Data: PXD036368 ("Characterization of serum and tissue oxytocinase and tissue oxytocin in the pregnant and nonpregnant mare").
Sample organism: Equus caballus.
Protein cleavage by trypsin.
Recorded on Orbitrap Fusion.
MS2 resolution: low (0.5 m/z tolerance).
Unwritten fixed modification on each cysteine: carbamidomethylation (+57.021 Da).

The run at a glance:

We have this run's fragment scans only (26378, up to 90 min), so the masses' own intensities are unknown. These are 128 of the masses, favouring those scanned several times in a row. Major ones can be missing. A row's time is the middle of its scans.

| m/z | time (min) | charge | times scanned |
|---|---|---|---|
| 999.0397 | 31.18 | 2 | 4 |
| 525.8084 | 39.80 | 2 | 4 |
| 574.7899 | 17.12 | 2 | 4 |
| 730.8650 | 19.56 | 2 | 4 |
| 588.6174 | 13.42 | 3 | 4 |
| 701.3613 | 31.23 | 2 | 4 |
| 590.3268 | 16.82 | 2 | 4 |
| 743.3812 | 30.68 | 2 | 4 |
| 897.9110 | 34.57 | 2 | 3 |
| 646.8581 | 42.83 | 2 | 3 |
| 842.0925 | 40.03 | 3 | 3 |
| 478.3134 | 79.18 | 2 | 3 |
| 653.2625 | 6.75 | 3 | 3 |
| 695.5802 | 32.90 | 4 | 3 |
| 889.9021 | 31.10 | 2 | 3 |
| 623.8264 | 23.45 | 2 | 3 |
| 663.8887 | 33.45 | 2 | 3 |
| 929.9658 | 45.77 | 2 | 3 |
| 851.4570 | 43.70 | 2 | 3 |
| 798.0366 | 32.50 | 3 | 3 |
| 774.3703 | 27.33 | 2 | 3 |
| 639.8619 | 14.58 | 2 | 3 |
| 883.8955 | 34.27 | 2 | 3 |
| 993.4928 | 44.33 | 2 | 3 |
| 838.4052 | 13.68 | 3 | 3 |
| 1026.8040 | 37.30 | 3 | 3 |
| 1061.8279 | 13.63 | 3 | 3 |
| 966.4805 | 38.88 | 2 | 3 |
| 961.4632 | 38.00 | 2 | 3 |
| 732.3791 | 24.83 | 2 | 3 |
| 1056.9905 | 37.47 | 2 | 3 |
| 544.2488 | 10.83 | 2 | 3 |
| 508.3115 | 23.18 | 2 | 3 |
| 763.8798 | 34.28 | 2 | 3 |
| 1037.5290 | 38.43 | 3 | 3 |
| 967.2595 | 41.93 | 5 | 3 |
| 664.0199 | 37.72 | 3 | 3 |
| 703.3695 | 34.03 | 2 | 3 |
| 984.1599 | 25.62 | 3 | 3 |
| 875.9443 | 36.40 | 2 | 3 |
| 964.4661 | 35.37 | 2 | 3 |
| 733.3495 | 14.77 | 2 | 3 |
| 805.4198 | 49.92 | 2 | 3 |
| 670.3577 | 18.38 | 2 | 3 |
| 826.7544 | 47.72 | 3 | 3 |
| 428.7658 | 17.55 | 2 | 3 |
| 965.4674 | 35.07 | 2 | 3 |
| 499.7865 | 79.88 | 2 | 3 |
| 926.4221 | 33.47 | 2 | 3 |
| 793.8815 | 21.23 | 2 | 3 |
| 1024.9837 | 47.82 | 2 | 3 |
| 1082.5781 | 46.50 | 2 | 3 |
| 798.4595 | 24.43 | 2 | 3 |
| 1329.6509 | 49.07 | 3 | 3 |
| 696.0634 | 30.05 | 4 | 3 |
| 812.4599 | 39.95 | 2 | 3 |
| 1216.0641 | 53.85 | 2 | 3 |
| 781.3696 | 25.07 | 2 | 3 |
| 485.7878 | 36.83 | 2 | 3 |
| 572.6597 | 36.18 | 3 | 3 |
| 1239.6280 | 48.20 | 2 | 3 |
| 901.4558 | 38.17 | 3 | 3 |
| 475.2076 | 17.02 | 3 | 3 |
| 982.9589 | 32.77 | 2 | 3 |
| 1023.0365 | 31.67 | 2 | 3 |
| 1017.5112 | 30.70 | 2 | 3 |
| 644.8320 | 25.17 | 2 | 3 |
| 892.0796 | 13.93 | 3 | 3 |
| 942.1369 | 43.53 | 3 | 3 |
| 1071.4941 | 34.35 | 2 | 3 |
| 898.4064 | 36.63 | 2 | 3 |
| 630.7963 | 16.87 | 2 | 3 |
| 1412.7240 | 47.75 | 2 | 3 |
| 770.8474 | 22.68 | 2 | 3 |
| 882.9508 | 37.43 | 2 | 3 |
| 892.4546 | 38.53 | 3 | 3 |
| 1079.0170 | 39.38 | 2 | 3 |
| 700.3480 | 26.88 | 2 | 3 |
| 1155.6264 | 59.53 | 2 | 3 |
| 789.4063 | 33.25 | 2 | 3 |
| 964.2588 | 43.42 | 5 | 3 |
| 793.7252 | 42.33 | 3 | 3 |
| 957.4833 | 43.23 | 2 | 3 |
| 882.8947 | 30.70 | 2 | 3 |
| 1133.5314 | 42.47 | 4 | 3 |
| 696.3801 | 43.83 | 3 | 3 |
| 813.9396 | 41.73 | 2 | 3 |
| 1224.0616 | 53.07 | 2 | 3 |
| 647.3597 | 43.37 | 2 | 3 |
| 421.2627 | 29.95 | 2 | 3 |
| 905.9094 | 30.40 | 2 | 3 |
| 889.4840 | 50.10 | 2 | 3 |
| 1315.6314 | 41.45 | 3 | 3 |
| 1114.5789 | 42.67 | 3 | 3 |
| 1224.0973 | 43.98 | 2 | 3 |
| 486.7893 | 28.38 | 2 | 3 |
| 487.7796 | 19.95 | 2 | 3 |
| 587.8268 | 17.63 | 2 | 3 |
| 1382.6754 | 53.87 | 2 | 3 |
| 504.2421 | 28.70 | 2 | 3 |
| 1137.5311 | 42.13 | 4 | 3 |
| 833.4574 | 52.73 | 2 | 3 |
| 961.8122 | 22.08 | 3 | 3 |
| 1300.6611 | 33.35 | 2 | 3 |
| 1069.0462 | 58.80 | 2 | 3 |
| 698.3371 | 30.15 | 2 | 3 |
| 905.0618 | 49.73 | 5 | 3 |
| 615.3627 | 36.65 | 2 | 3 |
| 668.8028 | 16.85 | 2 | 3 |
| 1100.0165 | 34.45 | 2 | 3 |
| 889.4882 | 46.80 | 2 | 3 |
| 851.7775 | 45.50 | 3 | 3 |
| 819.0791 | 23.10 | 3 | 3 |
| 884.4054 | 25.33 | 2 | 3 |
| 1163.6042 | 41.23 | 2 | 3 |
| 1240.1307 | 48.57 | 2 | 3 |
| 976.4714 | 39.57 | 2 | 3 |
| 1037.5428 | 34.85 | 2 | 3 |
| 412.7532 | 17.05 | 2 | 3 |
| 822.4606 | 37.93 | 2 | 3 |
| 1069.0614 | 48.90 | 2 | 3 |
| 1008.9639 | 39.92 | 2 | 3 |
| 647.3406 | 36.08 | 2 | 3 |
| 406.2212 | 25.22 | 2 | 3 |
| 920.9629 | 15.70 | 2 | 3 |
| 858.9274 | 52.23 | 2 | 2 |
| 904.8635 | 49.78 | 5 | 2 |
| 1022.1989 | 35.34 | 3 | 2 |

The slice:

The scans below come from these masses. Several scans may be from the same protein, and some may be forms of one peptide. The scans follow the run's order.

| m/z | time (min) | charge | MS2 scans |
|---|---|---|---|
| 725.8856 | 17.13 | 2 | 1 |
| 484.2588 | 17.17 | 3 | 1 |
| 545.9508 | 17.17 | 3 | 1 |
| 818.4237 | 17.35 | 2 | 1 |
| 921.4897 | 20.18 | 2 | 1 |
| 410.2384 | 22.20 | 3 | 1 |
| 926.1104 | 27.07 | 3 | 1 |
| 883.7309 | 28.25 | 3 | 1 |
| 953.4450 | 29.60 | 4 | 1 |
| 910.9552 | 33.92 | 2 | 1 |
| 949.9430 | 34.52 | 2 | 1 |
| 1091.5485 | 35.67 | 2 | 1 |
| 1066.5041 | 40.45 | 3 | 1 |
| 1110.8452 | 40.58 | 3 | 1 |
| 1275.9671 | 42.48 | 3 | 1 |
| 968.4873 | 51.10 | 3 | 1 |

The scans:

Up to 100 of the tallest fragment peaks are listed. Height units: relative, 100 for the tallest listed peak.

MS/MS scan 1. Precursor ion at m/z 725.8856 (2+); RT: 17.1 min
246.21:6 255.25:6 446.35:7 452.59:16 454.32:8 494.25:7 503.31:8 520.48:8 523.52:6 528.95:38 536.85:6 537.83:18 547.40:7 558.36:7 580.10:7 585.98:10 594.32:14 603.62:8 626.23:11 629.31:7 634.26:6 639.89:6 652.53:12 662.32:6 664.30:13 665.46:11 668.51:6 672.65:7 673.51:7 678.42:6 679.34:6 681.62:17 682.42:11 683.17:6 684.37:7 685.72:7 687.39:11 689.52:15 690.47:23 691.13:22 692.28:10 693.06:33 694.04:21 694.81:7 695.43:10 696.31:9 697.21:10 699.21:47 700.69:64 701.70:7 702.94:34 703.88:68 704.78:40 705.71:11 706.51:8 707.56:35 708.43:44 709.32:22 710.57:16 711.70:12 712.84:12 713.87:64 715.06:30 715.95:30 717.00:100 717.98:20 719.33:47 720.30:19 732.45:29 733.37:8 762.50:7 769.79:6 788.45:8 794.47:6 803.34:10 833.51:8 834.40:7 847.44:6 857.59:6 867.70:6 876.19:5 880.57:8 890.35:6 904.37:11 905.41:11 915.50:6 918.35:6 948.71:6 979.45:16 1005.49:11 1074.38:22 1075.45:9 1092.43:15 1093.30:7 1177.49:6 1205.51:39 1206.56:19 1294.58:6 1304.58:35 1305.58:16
Candidate: RQTFADNATSIVK [99%]
Protein: IQ motif containing GTPase activating protein 2 (IQGAP2, A0A9L0S7X8)
Annotation: y2 (246.21), y4 (446.35), y5 (547.40), p-H2O 2+ (717.00), b6 (719.33), b6 M+1 (720.30), y7 (732.45), y7 M+1 (733.37), b7 (833.51), y8 (847.44), b8 (904.37), y9 (918.35), b9 (1005.49), b10-H2O (1074.38), b10 (1092.43), b10 M+1 (1093.30), b11 (1205.51), b11 M+1 (1206.56), y12 (1294.58), b12 (1304.58), b12 M+1 (1305.58)

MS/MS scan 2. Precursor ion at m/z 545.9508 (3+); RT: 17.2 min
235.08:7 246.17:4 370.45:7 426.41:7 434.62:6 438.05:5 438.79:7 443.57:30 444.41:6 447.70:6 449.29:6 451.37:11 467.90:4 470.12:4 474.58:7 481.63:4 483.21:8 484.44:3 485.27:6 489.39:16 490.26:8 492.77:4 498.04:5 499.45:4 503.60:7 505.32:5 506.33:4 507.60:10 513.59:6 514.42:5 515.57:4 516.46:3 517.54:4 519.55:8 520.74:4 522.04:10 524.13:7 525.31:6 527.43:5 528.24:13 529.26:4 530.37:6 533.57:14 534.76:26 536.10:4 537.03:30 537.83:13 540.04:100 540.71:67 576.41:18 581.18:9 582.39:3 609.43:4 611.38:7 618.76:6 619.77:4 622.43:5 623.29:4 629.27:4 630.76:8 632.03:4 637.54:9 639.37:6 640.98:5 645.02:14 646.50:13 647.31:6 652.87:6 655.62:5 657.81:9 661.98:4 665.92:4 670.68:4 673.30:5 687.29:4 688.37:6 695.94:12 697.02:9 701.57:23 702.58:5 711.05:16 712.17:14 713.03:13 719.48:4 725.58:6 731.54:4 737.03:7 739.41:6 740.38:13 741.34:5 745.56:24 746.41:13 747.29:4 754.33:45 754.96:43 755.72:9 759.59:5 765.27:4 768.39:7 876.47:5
Candidate: KSFLYEQEEHVVK [99%]
Protein: IQ motif containing GTPase activating protein 2 (IQGAP2, A0A9L0S7X8)
Annotation: y2 (246.17), p-H2O 3+ (540.04), y9 2+ (581.18), y10 2+ or b10-H2O 2+ (637.54), b5 (639.37), b10 2+ (646.50), b11 2+ (695.94), y11 2+ (711.05), y6 (740.38), y6 M+1 (741.34), b12 2+ or y12-H2O 2+ (745.56), y12 2+ (754.33), b6 (768.39)

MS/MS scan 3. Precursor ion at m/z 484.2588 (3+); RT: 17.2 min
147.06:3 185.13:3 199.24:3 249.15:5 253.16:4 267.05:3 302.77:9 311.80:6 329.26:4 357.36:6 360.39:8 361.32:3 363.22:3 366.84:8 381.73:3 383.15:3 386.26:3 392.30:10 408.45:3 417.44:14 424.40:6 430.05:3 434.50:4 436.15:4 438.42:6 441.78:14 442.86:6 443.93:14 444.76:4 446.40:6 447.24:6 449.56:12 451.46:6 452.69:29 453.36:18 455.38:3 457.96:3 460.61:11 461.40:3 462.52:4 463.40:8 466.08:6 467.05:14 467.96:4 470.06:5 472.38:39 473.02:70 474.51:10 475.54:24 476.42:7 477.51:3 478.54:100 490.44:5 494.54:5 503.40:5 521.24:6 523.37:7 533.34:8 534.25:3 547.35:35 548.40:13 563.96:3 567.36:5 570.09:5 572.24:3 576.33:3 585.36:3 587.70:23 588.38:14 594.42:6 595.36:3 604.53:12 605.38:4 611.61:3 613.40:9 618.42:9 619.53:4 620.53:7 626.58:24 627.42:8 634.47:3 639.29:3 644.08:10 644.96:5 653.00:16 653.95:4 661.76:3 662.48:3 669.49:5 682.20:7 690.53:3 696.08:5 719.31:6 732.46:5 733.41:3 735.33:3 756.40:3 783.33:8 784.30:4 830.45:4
The same neutral mass as scan 1, in a different charge state and at about the same time. Recurring here: scan 1's b6, y4, y5 and y7.
Candidate: RQTFADNATSIVK [99%]
Protein: IQ motif containing GTPase activating protein 2 (IQGAP2, A0A9L0S7X8)
Annotation: y1 (147.06), b5 2+ (302.77), b6 2+ (360.39), y7 2+ (366.84), b3 (386.26), b7 2+ (417.44), b8-H2O 2+ (443.93), y4 (446.40), b8 2+ (452.69), p-H2O 3+ (478.54), y5 (547.35), y5 M+1 (548.40), b5 (604.53), b5 M+1 (605.38), y6 (618.42), y6 M+1 (619.53), b12-H2O 2+ (644.08), b12 2+ (653.00), b6 (719.31), y7 (732.46), y7 M+1 (733.41)

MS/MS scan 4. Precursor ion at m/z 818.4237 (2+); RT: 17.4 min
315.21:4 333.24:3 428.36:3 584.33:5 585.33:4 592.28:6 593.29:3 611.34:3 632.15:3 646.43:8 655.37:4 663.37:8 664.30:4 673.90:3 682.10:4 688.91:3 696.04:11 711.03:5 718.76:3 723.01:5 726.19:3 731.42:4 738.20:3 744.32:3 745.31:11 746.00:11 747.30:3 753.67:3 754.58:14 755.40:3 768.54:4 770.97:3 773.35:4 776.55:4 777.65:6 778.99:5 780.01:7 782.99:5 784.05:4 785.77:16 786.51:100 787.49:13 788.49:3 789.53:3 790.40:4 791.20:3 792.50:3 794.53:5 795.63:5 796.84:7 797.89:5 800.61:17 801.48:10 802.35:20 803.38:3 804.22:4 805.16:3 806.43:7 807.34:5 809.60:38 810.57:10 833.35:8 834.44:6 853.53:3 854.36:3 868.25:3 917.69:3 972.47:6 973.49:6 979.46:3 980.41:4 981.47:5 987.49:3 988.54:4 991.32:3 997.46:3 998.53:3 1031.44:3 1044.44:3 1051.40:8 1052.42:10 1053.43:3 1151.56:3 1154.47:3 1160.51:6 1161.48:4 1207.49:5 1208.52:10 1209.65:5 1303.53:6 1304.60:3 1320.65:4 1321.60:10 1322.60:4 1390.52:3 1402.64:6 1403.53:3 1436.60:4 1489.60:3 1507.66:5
Same neutral mass as scan 2, in a different charge state and at about the same time. The peaks in common include that scan's b6, b11 2+ and y12 2+.
Candidate: KSFLYEQEEHVVK [99%]
Protein: IQ motif containing GTPase activating protein 2 (IQGAP2, A0A9L0S7X8)
Annotation: b11 2+ (696.04), b12 2+ or y12-H2O 2+ (745.31), y12 2+ (754.58), b6 (768.54), p-H2O 2+ (809.60), y8-H2O (979.46), b9 (1154.47), y9 (1160.51), y9 M+1 (1161.48), b11 (1390.52), y11-H2O (1402.64), y11-H2O M+1 (1403.53), y12 (1507.66)

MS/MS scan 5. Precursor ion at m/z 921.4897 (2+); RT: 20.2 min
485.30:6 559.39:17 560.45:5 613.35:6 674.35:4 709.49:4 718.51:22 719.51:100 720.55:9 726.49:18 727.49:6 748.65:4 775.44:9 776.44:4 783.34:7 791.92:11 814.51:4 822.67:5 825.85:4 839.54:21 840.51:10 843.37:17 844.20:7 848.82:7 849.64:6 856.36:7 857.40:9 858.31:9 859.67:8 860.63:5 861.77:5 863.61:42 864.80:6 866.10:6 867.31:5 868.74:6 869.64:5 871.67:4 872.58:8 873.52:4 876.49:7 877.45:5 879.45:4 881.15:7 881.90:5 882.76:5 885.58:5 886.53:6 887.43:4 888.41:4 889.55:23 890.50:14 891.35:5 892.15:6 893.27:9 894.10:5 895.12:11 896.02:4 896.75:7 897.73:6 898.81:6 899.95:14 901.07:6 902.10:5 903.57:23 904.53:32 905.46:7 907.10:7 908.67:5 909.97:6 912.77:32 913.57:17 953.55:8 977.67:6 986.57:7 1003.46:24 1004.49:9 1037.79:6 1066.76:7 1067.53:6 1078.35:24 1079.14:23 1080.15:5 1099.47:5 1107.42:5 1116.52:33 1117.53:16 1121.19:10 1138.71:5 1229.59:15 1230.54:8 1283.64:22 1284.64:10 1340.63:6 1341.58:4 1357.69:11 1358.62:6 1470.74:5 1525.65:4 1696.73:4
Candidate: KGGEIQILNNTDNQGIK [99%]
Protein: IQ motif containing GTPase activating protein 2 (IQGAP2, A0A9L0S7X8)
Annotation: b5 (485.30), y5 (559.39), y5 M+1 (560.45), b6 (613.35), y6 (674.35), b7-NH3 (709.49), b7 (726.49), b7 M+1 (727.49), y7 (775.44), y7 M+1 (776.44), b8 (839.54), b8 M+1 (840.51), y16 2+ (857.40), y8 (889.55), y8 M+1 (890.50), p-H2O 2+ (912.77), b9 (953.55), y9 (1003.46), y9 M+1 (1004.49), b10 (1067.53), y10-NH3 (1099.47), y10 (1116.52), y10 M+1 (1117.53), y11 (1229.59), y11 M+1 (1230.54), b12 (1283.64), b12 M+1 (1284.64), y12-NH3 (1340.63), y12-NH3 M+1 (1341.58), y12 (1357.69), y12 M+1 (1358.62), y13 (1470.74), b14 (1525.65)

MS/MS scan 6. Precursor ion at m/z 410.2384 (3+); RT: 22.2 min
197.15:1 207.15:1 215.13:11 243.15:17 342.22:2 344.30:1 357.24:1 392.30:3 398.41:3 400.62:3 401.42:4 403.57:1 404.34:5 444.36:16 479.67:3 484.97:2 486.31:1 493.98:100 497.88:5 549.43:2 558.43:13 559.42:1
Candidate: LEVSIENLRR [99%]
Protein: IQ motif containing GTPase activating protein 2 (IQGAP2, A0A9L0S7X8)
Annotation: a2 (215.13), b2 (243.15), y6 2+ (400.62), p-H2O 3+ (404.34), y3 (444.36), y8-H2O 2+ (484.97), y8 2+ (493.98), y4 or y9 2+ (558.43)

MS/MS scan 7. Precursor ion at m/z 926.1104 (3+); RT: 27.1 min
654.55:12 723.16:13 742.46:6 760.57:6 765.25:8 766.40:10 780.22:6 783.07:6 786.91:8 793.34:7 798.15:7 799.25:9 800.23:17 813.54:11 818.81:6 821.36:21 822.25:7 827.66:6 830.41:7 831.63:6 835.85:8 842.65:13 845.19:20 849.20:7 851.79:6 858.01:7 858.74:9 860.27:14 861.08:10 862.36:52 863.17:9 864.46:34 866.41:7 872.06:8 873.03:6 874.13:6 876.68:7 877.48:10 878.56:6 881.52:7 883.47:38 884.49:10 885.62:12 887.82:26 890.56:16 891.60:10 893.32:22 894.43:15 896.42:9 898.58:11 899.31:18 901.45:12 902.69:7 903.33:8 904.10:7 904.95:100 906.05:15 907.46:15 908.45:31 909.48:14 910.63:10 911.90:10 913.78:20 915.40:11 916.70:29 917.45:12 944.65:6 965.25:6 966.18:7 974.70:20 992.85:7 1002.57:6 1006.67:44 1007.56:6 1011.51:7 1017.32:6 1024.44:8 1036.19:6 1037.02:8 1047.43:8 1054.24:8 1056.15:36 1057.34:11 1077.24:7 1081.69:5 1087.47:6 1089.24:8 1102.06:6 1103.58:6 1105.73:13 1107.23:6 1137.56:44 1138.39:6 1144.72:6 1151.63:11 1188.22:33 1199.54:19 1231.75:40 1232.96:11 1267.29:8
Candidate: DAGASTYVYEFQHRPSFSSVM(+15.99)RPK [99%]
Protein: Carboxylic ester hydrolase (LOC100050685, A0A9L0SFT5)
Annotation: y11 2+ (654.55), y12 2+ (723.16), b8 (765.25), y13 2+ (786.91), b14 2+ (813.54), b15 2+ (862.36), y22 3+ (864.46), y16 2+ (1006.67), y17 2+ (1056.15), y18 2+ (1137.56), y10 (1151.63), y19 2+ (1188.22), y20 2+ (1231.75)

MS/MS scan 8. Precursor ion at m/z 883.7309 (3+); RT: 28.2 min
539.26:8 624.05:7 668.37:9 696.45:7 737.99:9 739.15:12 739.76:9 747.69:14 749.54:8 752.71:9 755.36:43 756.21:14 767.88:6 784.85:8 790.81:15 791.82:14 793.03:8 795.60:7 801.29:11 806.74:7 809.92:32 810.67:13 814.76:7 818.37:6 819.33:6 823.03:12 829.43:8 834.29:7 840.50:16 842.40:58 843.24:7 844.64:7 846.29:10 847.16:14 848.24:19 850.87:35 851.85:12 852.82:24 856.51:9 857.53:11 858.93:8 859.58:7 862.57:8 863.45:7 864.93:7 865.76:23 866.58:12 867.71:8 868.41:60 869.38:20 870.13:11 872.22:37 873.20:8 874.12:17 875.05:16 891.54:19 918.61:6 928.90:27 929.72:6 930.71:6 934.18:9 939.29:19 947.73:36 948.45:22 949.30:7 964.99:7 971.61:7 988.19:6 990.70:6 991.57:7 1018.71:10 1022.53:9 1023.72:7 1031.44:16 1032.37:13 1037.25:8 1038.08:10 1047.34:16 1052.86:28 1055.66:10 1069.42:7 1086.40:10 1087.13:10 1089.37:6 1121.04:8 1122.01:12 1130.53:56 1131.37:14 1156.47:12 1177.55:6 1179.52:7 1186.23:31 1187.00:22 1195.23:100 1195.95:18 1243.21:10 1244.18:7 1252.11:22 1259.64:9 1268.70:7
Candidate: LFEGENEHLSSM(+15.99)NNYLSETYQK [99%]
Protein: IQ motif containing GTPase activating protein 2 (IQGAP2, A0A9L0S7X8)
Annotation: y4 (539.26), y5 (668.37), b13 2+ (752.71), y6 (755.36), y6 M+1 (756.21), y13 2+ (790.81), b14 2+ (809.92), b7 (819.33), y7 (868.41), y7 M+1 (869.38), b15 2+ (891.54), b16 2+ (947.73), b17 2+ (991.57), y8 (1031.44), y8 M+1 (1032.37), b9 (1069.42), y19 2+ (1130.53), b10 (1156.47), y20 2+ (1195.23), b21 2+ (1252.11), y10 (1259.64), y21 2+ (1268.70)

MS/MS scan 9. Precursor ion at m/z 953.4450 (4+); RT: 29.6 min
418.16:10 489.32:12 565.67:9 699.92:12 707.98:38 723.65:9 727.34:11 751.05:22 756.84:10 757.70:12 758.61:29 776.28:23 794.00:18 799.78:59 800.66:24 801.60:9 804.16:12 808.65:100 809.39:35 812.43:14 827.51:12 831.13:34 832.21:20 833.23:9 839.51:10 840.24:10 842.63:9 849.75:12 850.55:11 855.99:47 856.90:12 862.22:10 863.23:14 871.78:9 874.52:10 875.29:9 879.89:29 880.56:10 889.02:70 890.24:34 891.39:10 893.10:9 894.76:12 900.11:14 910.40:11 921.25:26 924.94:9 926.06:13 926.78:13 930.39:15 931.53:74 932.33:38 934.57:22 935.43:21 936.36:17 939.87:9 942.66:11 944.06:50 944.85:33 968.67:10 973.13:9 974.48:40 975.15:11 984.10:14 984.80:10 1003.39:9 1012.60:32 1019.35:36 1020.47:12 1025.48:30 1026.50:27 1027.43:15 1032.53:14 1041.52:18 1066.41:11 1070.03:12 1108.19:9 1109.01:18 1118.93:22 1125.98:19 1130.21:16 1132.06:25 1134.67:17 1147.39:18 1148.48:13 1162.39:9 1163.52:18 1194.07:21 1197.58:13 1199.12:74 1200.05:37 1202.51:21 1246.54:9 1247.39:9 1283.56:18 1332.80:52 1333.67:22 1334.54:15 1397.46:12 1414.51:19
Candidate: DYNVQIKFPDREENPVHSVEPAVQENGDDAGEGR [99%]
Protein: Vigilin (HDLBP, A0A3Q2LNE8)
Annotation: y4 (418.16), y5 (489.32), y14 2+ (707.98), y8 (776.28), b20 3+ (799.78), b22 3+ (855.99), b23 3+ (889.02), b24 3+ (931.53), b16 2+ (973.13), b25 3+ or y19-H2O 2+ (974.48), b26 3+ (1012.60), y10 (1019.35), y10 M+1 (1020.47), b17 2+ (1041.52), b19 2+ (1134.67), y11 (1147.39), y11 M+1 (1148.48), b20 2+ (1199.12), y12 (1246.54), b23 2+ (1332.80), y14 (1414.51)

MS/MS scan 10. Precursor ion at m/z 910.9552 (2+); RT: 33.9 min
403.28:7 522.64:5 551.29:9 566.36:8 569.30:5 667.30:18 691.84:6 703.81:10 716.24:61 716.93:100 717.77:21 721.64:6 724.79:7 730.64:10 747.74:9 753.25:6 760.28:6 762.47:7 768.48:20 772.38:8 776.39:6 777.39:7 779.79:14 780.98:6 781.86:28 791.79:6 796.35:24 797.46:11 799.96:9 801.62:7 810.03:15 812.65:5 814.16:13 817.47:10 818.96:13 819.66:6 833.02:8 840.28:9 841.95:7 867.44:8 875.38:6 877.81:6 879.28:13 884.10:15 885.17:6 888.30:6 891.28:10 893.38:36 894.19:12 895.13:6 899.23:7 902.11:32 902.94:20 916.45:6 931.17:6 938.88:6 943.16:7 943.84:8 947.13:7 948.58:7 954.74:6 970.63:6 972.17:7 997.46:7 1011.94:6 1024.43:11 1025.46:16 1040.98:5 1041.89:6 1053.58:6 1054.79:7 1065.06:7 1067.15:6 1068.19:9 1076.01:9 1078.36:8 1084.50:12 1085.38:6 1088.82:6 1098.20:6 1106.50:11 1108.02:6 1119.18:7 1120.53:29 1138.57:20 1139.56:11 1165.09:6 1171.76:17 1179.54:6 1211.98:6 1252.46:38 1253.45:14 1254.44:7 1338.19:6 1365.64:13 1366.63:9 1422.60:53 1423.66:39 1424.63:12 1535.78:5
Candidate: SPTIGLNNLDETYVER [99%]
Protein: IQ motif containing GTPase activating protein 2 (IQGAP2, A0A9L0S7X8)
Annotation: y3 (403.28), b6-H2O (551.29), y4 (566.36), b6 (569.30), y5 (667.30), y13 2+ (768.48), y6 (796.35), y14-H2O 2+ (810.03), y14 2+ (818.96), y15 2+ (867.44), y7-H2O or b9-NH3 (893.38), p-H2O 2+ (902.11), a10 (997.46), y8 (1024.43), b10 (1025.46), y9-H2O (1120.53), y9 (1138.57), y9 M+1 (1139.56), y10 (1252.46), y10 M+1 (1253.45), y11 (1365.64), y11 M+1 (1366.63), y12 (1422.60), y12 M+1 (1423.66), y13 (1535.78)

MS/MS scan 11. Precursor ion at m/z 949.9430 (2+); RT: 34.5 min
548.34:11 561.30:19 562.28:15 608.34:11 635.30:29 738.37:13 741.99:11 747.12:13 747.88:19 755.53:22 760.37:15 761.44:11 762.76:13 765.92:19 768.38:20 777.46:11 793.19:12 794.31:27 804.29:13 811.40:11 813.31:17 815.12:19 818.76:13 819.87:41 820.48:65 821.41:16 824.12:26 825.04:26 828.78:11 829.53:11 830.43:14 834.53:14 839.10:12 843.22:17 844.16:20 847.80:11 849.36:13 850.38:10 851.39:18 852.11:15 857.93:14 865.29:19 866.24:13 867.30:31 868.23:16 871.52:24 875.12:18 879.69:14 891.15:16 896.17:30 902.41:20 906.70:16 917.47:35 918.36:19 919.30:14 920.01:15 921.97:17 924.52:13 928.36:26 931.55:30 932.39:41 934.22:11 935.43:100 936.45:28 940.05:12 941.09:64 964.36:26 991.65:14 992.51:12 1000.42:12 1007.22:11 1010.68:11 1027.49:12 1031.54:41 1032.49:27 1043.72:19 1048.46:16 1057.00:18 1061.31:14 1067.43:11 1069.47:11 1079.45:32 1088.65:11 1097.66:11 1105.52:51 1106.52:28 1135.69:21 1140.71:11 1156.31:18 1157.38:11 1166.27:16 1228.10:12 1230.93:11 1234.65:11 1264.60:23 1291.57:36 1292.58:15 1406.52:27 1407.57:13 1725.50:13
Candidate: YSLEDGEGIDGQSLM(+15.99)IR [99%]
Protein: IQ motif containing GTPase activating protein 2 (IQGAP2, A0A9L0S7X8)
Annotation: y4 (548.34), b5 (608.34), y5 (635.30), y14 2+ (768.38), b7 (794.31), y7 (820.48), y7 M+1 (821.41), y15 2+ (825.04), b8 (851.39), y8 (935.43), y8 M+1 (936.45), p-H2O 2+ (941.09), b9 (964.36), y9 (1048.46), b10 (1079.45), y10 (1105.52), y10 M+1 (1106.52), y11 (1234.65), y12 (1291.57), y12 M+1 (1292.58), y13 (1406.52), y13 M+1 (1407.57)

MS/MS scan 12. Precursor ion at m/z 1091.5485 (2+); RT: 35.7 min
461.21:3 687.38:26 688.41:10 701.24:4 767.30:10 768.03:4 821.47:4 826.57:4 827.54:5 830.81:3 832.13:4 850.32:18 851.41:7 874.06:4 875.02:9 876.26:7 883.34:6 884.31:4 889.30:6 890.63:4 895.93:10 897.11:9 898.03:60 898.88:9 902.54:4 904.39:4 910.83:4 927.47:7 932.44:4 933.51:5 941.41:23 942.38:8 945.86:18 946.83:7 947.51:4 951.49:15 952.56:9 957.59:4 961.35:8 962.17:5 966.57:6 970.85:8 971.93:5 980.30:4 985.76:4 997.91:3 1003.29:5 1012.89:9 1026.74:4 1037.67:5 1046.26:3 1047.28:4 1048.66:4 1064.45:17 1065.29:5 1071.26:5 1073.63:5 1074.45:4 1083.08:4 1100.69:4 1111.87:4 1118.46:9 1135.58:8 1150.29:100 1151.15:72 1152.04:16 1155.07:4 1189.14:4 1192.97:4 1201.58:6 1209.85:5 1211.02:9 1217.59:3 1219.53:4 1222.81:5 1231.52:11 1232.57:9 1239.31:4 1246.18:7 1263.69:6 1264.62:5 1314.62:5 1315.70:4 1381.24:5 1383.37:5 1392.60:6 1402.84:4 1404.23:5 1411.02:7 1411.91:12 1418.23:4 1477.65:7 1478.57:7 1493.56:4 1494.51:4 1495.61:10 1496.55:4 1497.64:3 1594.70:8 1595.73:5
Candidate: LPYDVTTEQALTYPEVQSK [99%]
Protein: IQ motif containing GTPase activating protein 2 (IQGAP2, A0A9L0S7X8)
Annotation: y6 (687.38), y6 M+1 (688.41), y7 (850.32), y7 M+1 (851.41), y16-H2O 2+ (895.93), y8 (951.49), y8 M+1 (952.56), y9 (1064.45), y9 M+1 (1065.29), b10 (1118.46), y10 (1135.58), b11 (1231.52), b11 M+1 (1232.57), b12-H2O (1314.62), y12 (1392.60), b13-H2O (1477.65), b13-NH3 (1478.57), b13 (1495.61), b13 M+1 (1496.55), y14 (1594.70), y14 M+1 (1595.73)

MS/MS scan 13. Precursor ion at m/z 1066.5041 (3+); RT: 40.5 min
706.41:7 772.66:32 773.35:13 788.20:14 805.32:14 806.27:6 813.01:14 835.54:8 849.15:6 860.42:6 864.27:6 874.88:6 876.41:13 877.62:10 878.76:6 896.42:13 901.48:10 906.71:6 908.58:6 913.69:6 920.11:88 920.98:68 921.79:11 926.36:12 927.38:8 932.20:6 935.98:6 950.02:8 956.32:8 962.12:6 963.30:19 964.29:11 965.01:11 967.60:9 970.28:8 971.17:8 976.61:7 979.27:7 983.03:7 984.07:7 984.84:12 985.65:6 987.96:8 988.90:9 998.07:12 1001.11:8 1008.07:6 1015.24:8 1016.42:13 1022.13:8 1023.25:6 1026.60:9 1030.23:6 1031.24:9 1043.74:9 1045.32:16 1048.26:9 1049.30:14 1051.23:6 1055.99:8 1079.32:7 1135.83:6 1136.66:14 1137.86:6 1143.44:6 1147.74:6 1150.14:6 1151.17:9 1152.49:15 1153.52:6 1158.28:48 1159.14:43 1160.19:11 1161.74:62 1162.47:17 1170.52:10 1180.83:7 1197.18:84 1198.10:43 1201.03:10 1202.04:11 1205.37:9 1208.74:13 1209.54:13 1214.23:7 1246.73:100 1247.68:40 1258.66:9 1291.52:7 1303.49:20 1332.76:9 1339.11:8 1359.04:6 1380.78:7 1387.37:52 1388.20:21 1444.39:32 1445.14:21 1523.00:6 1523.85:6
Candidate: YM(+15.99)NPAIVAPDGFDIIDM(+15.99)TAGGQINSDQRR [90%]
Protein: IQ motif containing GTPase activating protein 2 (IQGAP2, A0A9L0S7X8)
Annotation: b6 (706.41), b7 (805.32), b7 M+1 (806.27), b8 (876.41), y16 2+ (896.42), y27 3+ (963.30), y8 (1016.42), y19 2+ (1055.99), y21 2+ (1161.74), y22 2+ (1197.18), y23 2+ (1246.73), y24 2+ or b25-H2O 2+ (1303.49), y26 2+ (1387.37), y27 2+ (1444.39)

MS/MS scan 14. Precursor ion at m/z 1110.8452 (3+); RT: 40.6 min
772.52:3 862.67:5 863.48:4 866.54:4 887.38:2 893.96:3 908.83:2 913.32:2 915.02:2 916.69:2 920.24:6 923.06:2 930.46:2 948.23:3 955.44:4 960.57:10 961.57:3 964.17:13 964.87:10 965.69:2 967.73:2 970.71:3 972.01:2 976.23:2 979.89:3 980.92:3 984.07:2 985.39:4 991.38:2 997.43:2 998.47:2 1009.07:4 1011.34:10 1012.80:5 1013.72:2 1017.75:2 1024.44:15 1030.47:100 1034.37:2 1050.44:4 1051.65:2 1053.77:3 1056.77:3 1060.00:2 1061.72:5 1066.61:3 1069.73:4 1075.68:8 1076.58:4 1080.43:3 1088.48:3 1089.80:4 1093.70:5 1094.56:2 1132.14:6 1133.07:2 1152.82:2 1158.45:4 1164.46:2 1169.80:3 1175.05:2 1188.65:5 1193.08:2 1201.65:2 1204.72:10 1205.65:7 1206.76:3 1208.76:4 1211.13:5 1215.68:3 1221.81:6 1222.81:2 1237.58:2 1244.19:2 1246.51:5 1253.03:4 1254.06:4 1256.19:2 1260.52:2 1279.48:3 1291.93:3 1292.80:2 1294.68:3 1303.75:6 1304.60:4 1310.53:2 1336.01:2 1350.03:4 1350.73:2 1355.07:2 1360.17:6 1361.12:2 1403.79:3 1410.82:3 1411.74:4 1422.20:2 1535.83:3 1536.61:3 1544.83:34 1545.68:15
Candidate: NQPGNTLTEILETPATAQQEVDHATDM(+15.99)M(+15.99)SR [90%]
Protein: IQ motif containing GTPase activating protein 2 (IQGAP2, A0A9L0S7X8)
Annotation: b9 (955.44), y17 2+ (960.57), y18 2+ (1011.34), y28 3+ (1030.47), b13 (1411.74), y28 2+ (1544.83)

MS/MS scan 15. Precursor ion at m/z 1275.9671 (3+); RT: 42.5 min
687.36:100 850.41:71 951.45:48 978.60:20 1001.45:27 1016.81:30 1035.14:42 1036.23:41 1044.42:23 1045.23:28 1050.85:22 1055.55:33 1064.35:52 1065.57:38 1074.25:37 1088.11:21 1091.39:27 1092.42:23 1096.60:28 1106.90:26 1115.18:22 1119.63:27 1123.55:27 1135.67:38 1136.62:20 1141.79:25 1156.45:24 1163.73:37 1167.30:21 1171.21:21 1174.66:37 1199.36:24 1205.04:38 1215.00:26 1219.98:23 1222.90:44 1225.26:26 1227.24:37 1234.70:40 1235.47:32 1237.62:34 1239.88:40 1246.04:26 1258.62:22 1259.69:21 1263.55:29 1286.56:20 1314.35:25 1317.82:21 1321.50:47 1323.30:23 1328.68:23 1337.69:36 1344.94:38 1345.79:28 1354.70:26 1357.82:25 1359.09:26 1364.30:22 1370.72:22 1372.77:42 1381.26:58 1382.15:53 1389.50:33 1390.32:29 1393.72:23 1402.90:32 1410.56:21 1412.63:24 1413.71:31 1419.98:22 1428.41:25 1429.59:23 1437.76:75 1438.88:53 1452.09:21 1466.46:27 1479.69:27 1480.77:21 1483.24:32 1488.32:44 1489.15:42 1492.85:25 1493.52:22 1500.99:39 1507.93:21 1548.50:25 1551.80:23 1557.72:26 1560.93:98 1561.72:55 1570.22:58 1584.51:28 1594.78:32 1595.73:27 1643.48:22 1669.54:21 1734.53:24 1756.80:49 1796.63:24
Candidate: AWVNQLETQTGEASKLPYDVTTEQALTYPEVQSK at M+1 [99%]
Protein: IQ motif containing GTPase activating protein 2 (IQGAP2, A0A9L0S7X8)
Annotation: y6 (687.36), y7 (850.41), y8 (951.45), y18 2+ (1035.14), y19 2+ (1091.39), y10 (1135.67), y10 M+1 (1136.62), y21 2+ (1199.36), y22 2+ (1234.70), y11 (1263.55), b25 2+ (1381.26), b26 2+ (1437.76), b27 2+ (1488.32), y27 2+ (1492.85), y28 2+ (1557.72), b28 2+ (1570.22), y14 (1594.78), y14 M+1 (1595.73), b16 (1756.80), b32 2+ (1796.63)

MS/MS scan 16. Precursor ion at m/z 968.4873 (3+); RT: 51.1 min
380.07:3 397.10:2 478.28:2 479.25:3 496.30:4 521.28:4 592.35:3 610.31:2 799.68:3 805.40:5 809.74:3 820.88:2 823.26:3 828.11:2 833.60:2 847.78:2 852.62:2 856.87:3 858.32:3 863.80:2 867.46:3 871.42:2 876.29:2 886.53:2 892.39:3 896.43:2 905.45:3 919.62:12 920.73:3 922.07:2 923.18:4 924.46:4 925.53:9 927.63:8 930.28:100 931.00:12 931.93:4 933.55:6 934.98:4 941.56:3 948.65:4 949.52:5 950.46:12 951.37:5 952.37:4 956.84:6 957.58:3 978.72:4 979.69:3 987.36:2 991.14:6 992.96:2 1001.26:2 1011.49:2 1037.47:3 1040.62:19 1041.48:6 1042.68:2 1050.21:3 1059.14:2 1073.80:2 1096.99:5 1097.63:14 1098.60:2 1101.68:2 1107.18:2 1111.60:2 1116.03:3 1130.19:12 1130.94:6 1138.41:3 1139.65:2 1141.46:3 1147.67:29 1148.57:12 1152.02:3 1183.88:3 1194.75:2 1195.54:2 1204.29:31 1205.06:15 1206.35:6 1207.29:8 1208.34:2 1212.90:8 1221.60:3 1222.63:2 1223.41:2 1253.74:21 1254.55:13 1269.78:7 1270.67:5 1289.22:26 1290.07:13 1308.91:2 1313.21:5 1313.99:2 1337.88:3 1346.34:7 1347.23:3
Candidate: NPNAVLTLVDDDLAQEYQKELWEAK at M+1 [90%]
Protein: IQ motif containing GTPase activating protein 2 (IQGAP2, A0A9L0S7X8)
Annotation: b4 (397.10), b5 (496.30), b17-H2O 2+ (927.63), y24 3+ (930.28), b10 (1037.47), y17 2+ (1040.62), y19 2+ (1147.67), y9 (1194.75), y20 2+ (1204.29), y21 2+ (1253.74), y22 2+ (1289.22)

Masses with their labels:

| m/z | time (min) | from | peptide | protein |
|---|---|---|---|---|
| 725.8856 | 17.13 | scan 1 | RQTFADNATSIVK | IQGAP2 |
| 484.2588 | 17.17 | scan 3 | RQTFADNATSIVK | IQGAP2 |
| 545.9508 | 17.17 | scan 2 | KSFLYEQEEHVVK | IQGAP2 |
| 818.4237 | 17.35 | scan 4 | KSFLYEQEEHVVK | IQGAP2 |
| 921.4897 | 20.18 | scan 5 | KGGEIQILNNTDNQGIK | IQGAP2 |
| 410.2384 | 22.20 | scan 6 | LEVSIENLRR | IQGAP2 |
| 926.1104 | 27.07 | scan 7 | DAGASTYVYEFQHRPSFSSVM(+15.99)RPK | Carboxylic ester hydrolase (A0A9L0SFT5) |
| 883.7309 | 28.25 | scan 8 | LFEGENEHLSSM(+15.99)NNYLSETYQK | IQGAP2 |
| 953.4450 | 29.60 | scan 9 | DYNVQIKFPDREENPVHSVEPAVQENGDDAGEGR | HDLBP |
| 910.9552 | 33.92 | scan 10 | SPTIGLNNLDETYVER | IQGAP2 |
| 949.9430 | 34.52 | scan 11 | YSLEDGEGIDGQSLM(+15.99)IR | IQGAP2 |
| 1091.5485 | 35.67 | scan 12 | LPYDVTTEQALTYPEVQSK | IQGAP2 |
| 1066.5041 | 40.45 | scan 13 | YM(+15.99)NPAIVAPDGFDIIDM(+15.99)TAGGQINSDQRR | IQGAP2 |
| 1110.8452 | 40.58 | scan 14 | NQPGNTLTEILETPATAQQEVDHATDM(+15.99)M(+15.99)SR | IQGAP2 |
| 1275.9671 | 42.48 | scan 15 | AWVNQLETQTGEASKLPYDVTTEQALTYPEVQSK at M+1 | IQGAP2 |
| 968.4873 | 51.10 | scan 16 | NPNAVLTLVDDDLAQEYQKELWEAK at M+1 | IQGAP2 |

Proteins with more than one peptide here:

- Scans 1, 2, 3, 4, 5, 6, 8, 10, 11, 12, 13, 14, 15 and 16: 12 peptides of IQ motif containing GTPase activating protein 2 (IQGAP2, A0A9L0S7X8). These scans cover residues 213-237, 370-385, 659-671, 689-701, 831-847, 985-1028, 1083-1111, 1128-1149, 1261-1277 and 1288-1317 of its 1550 residues.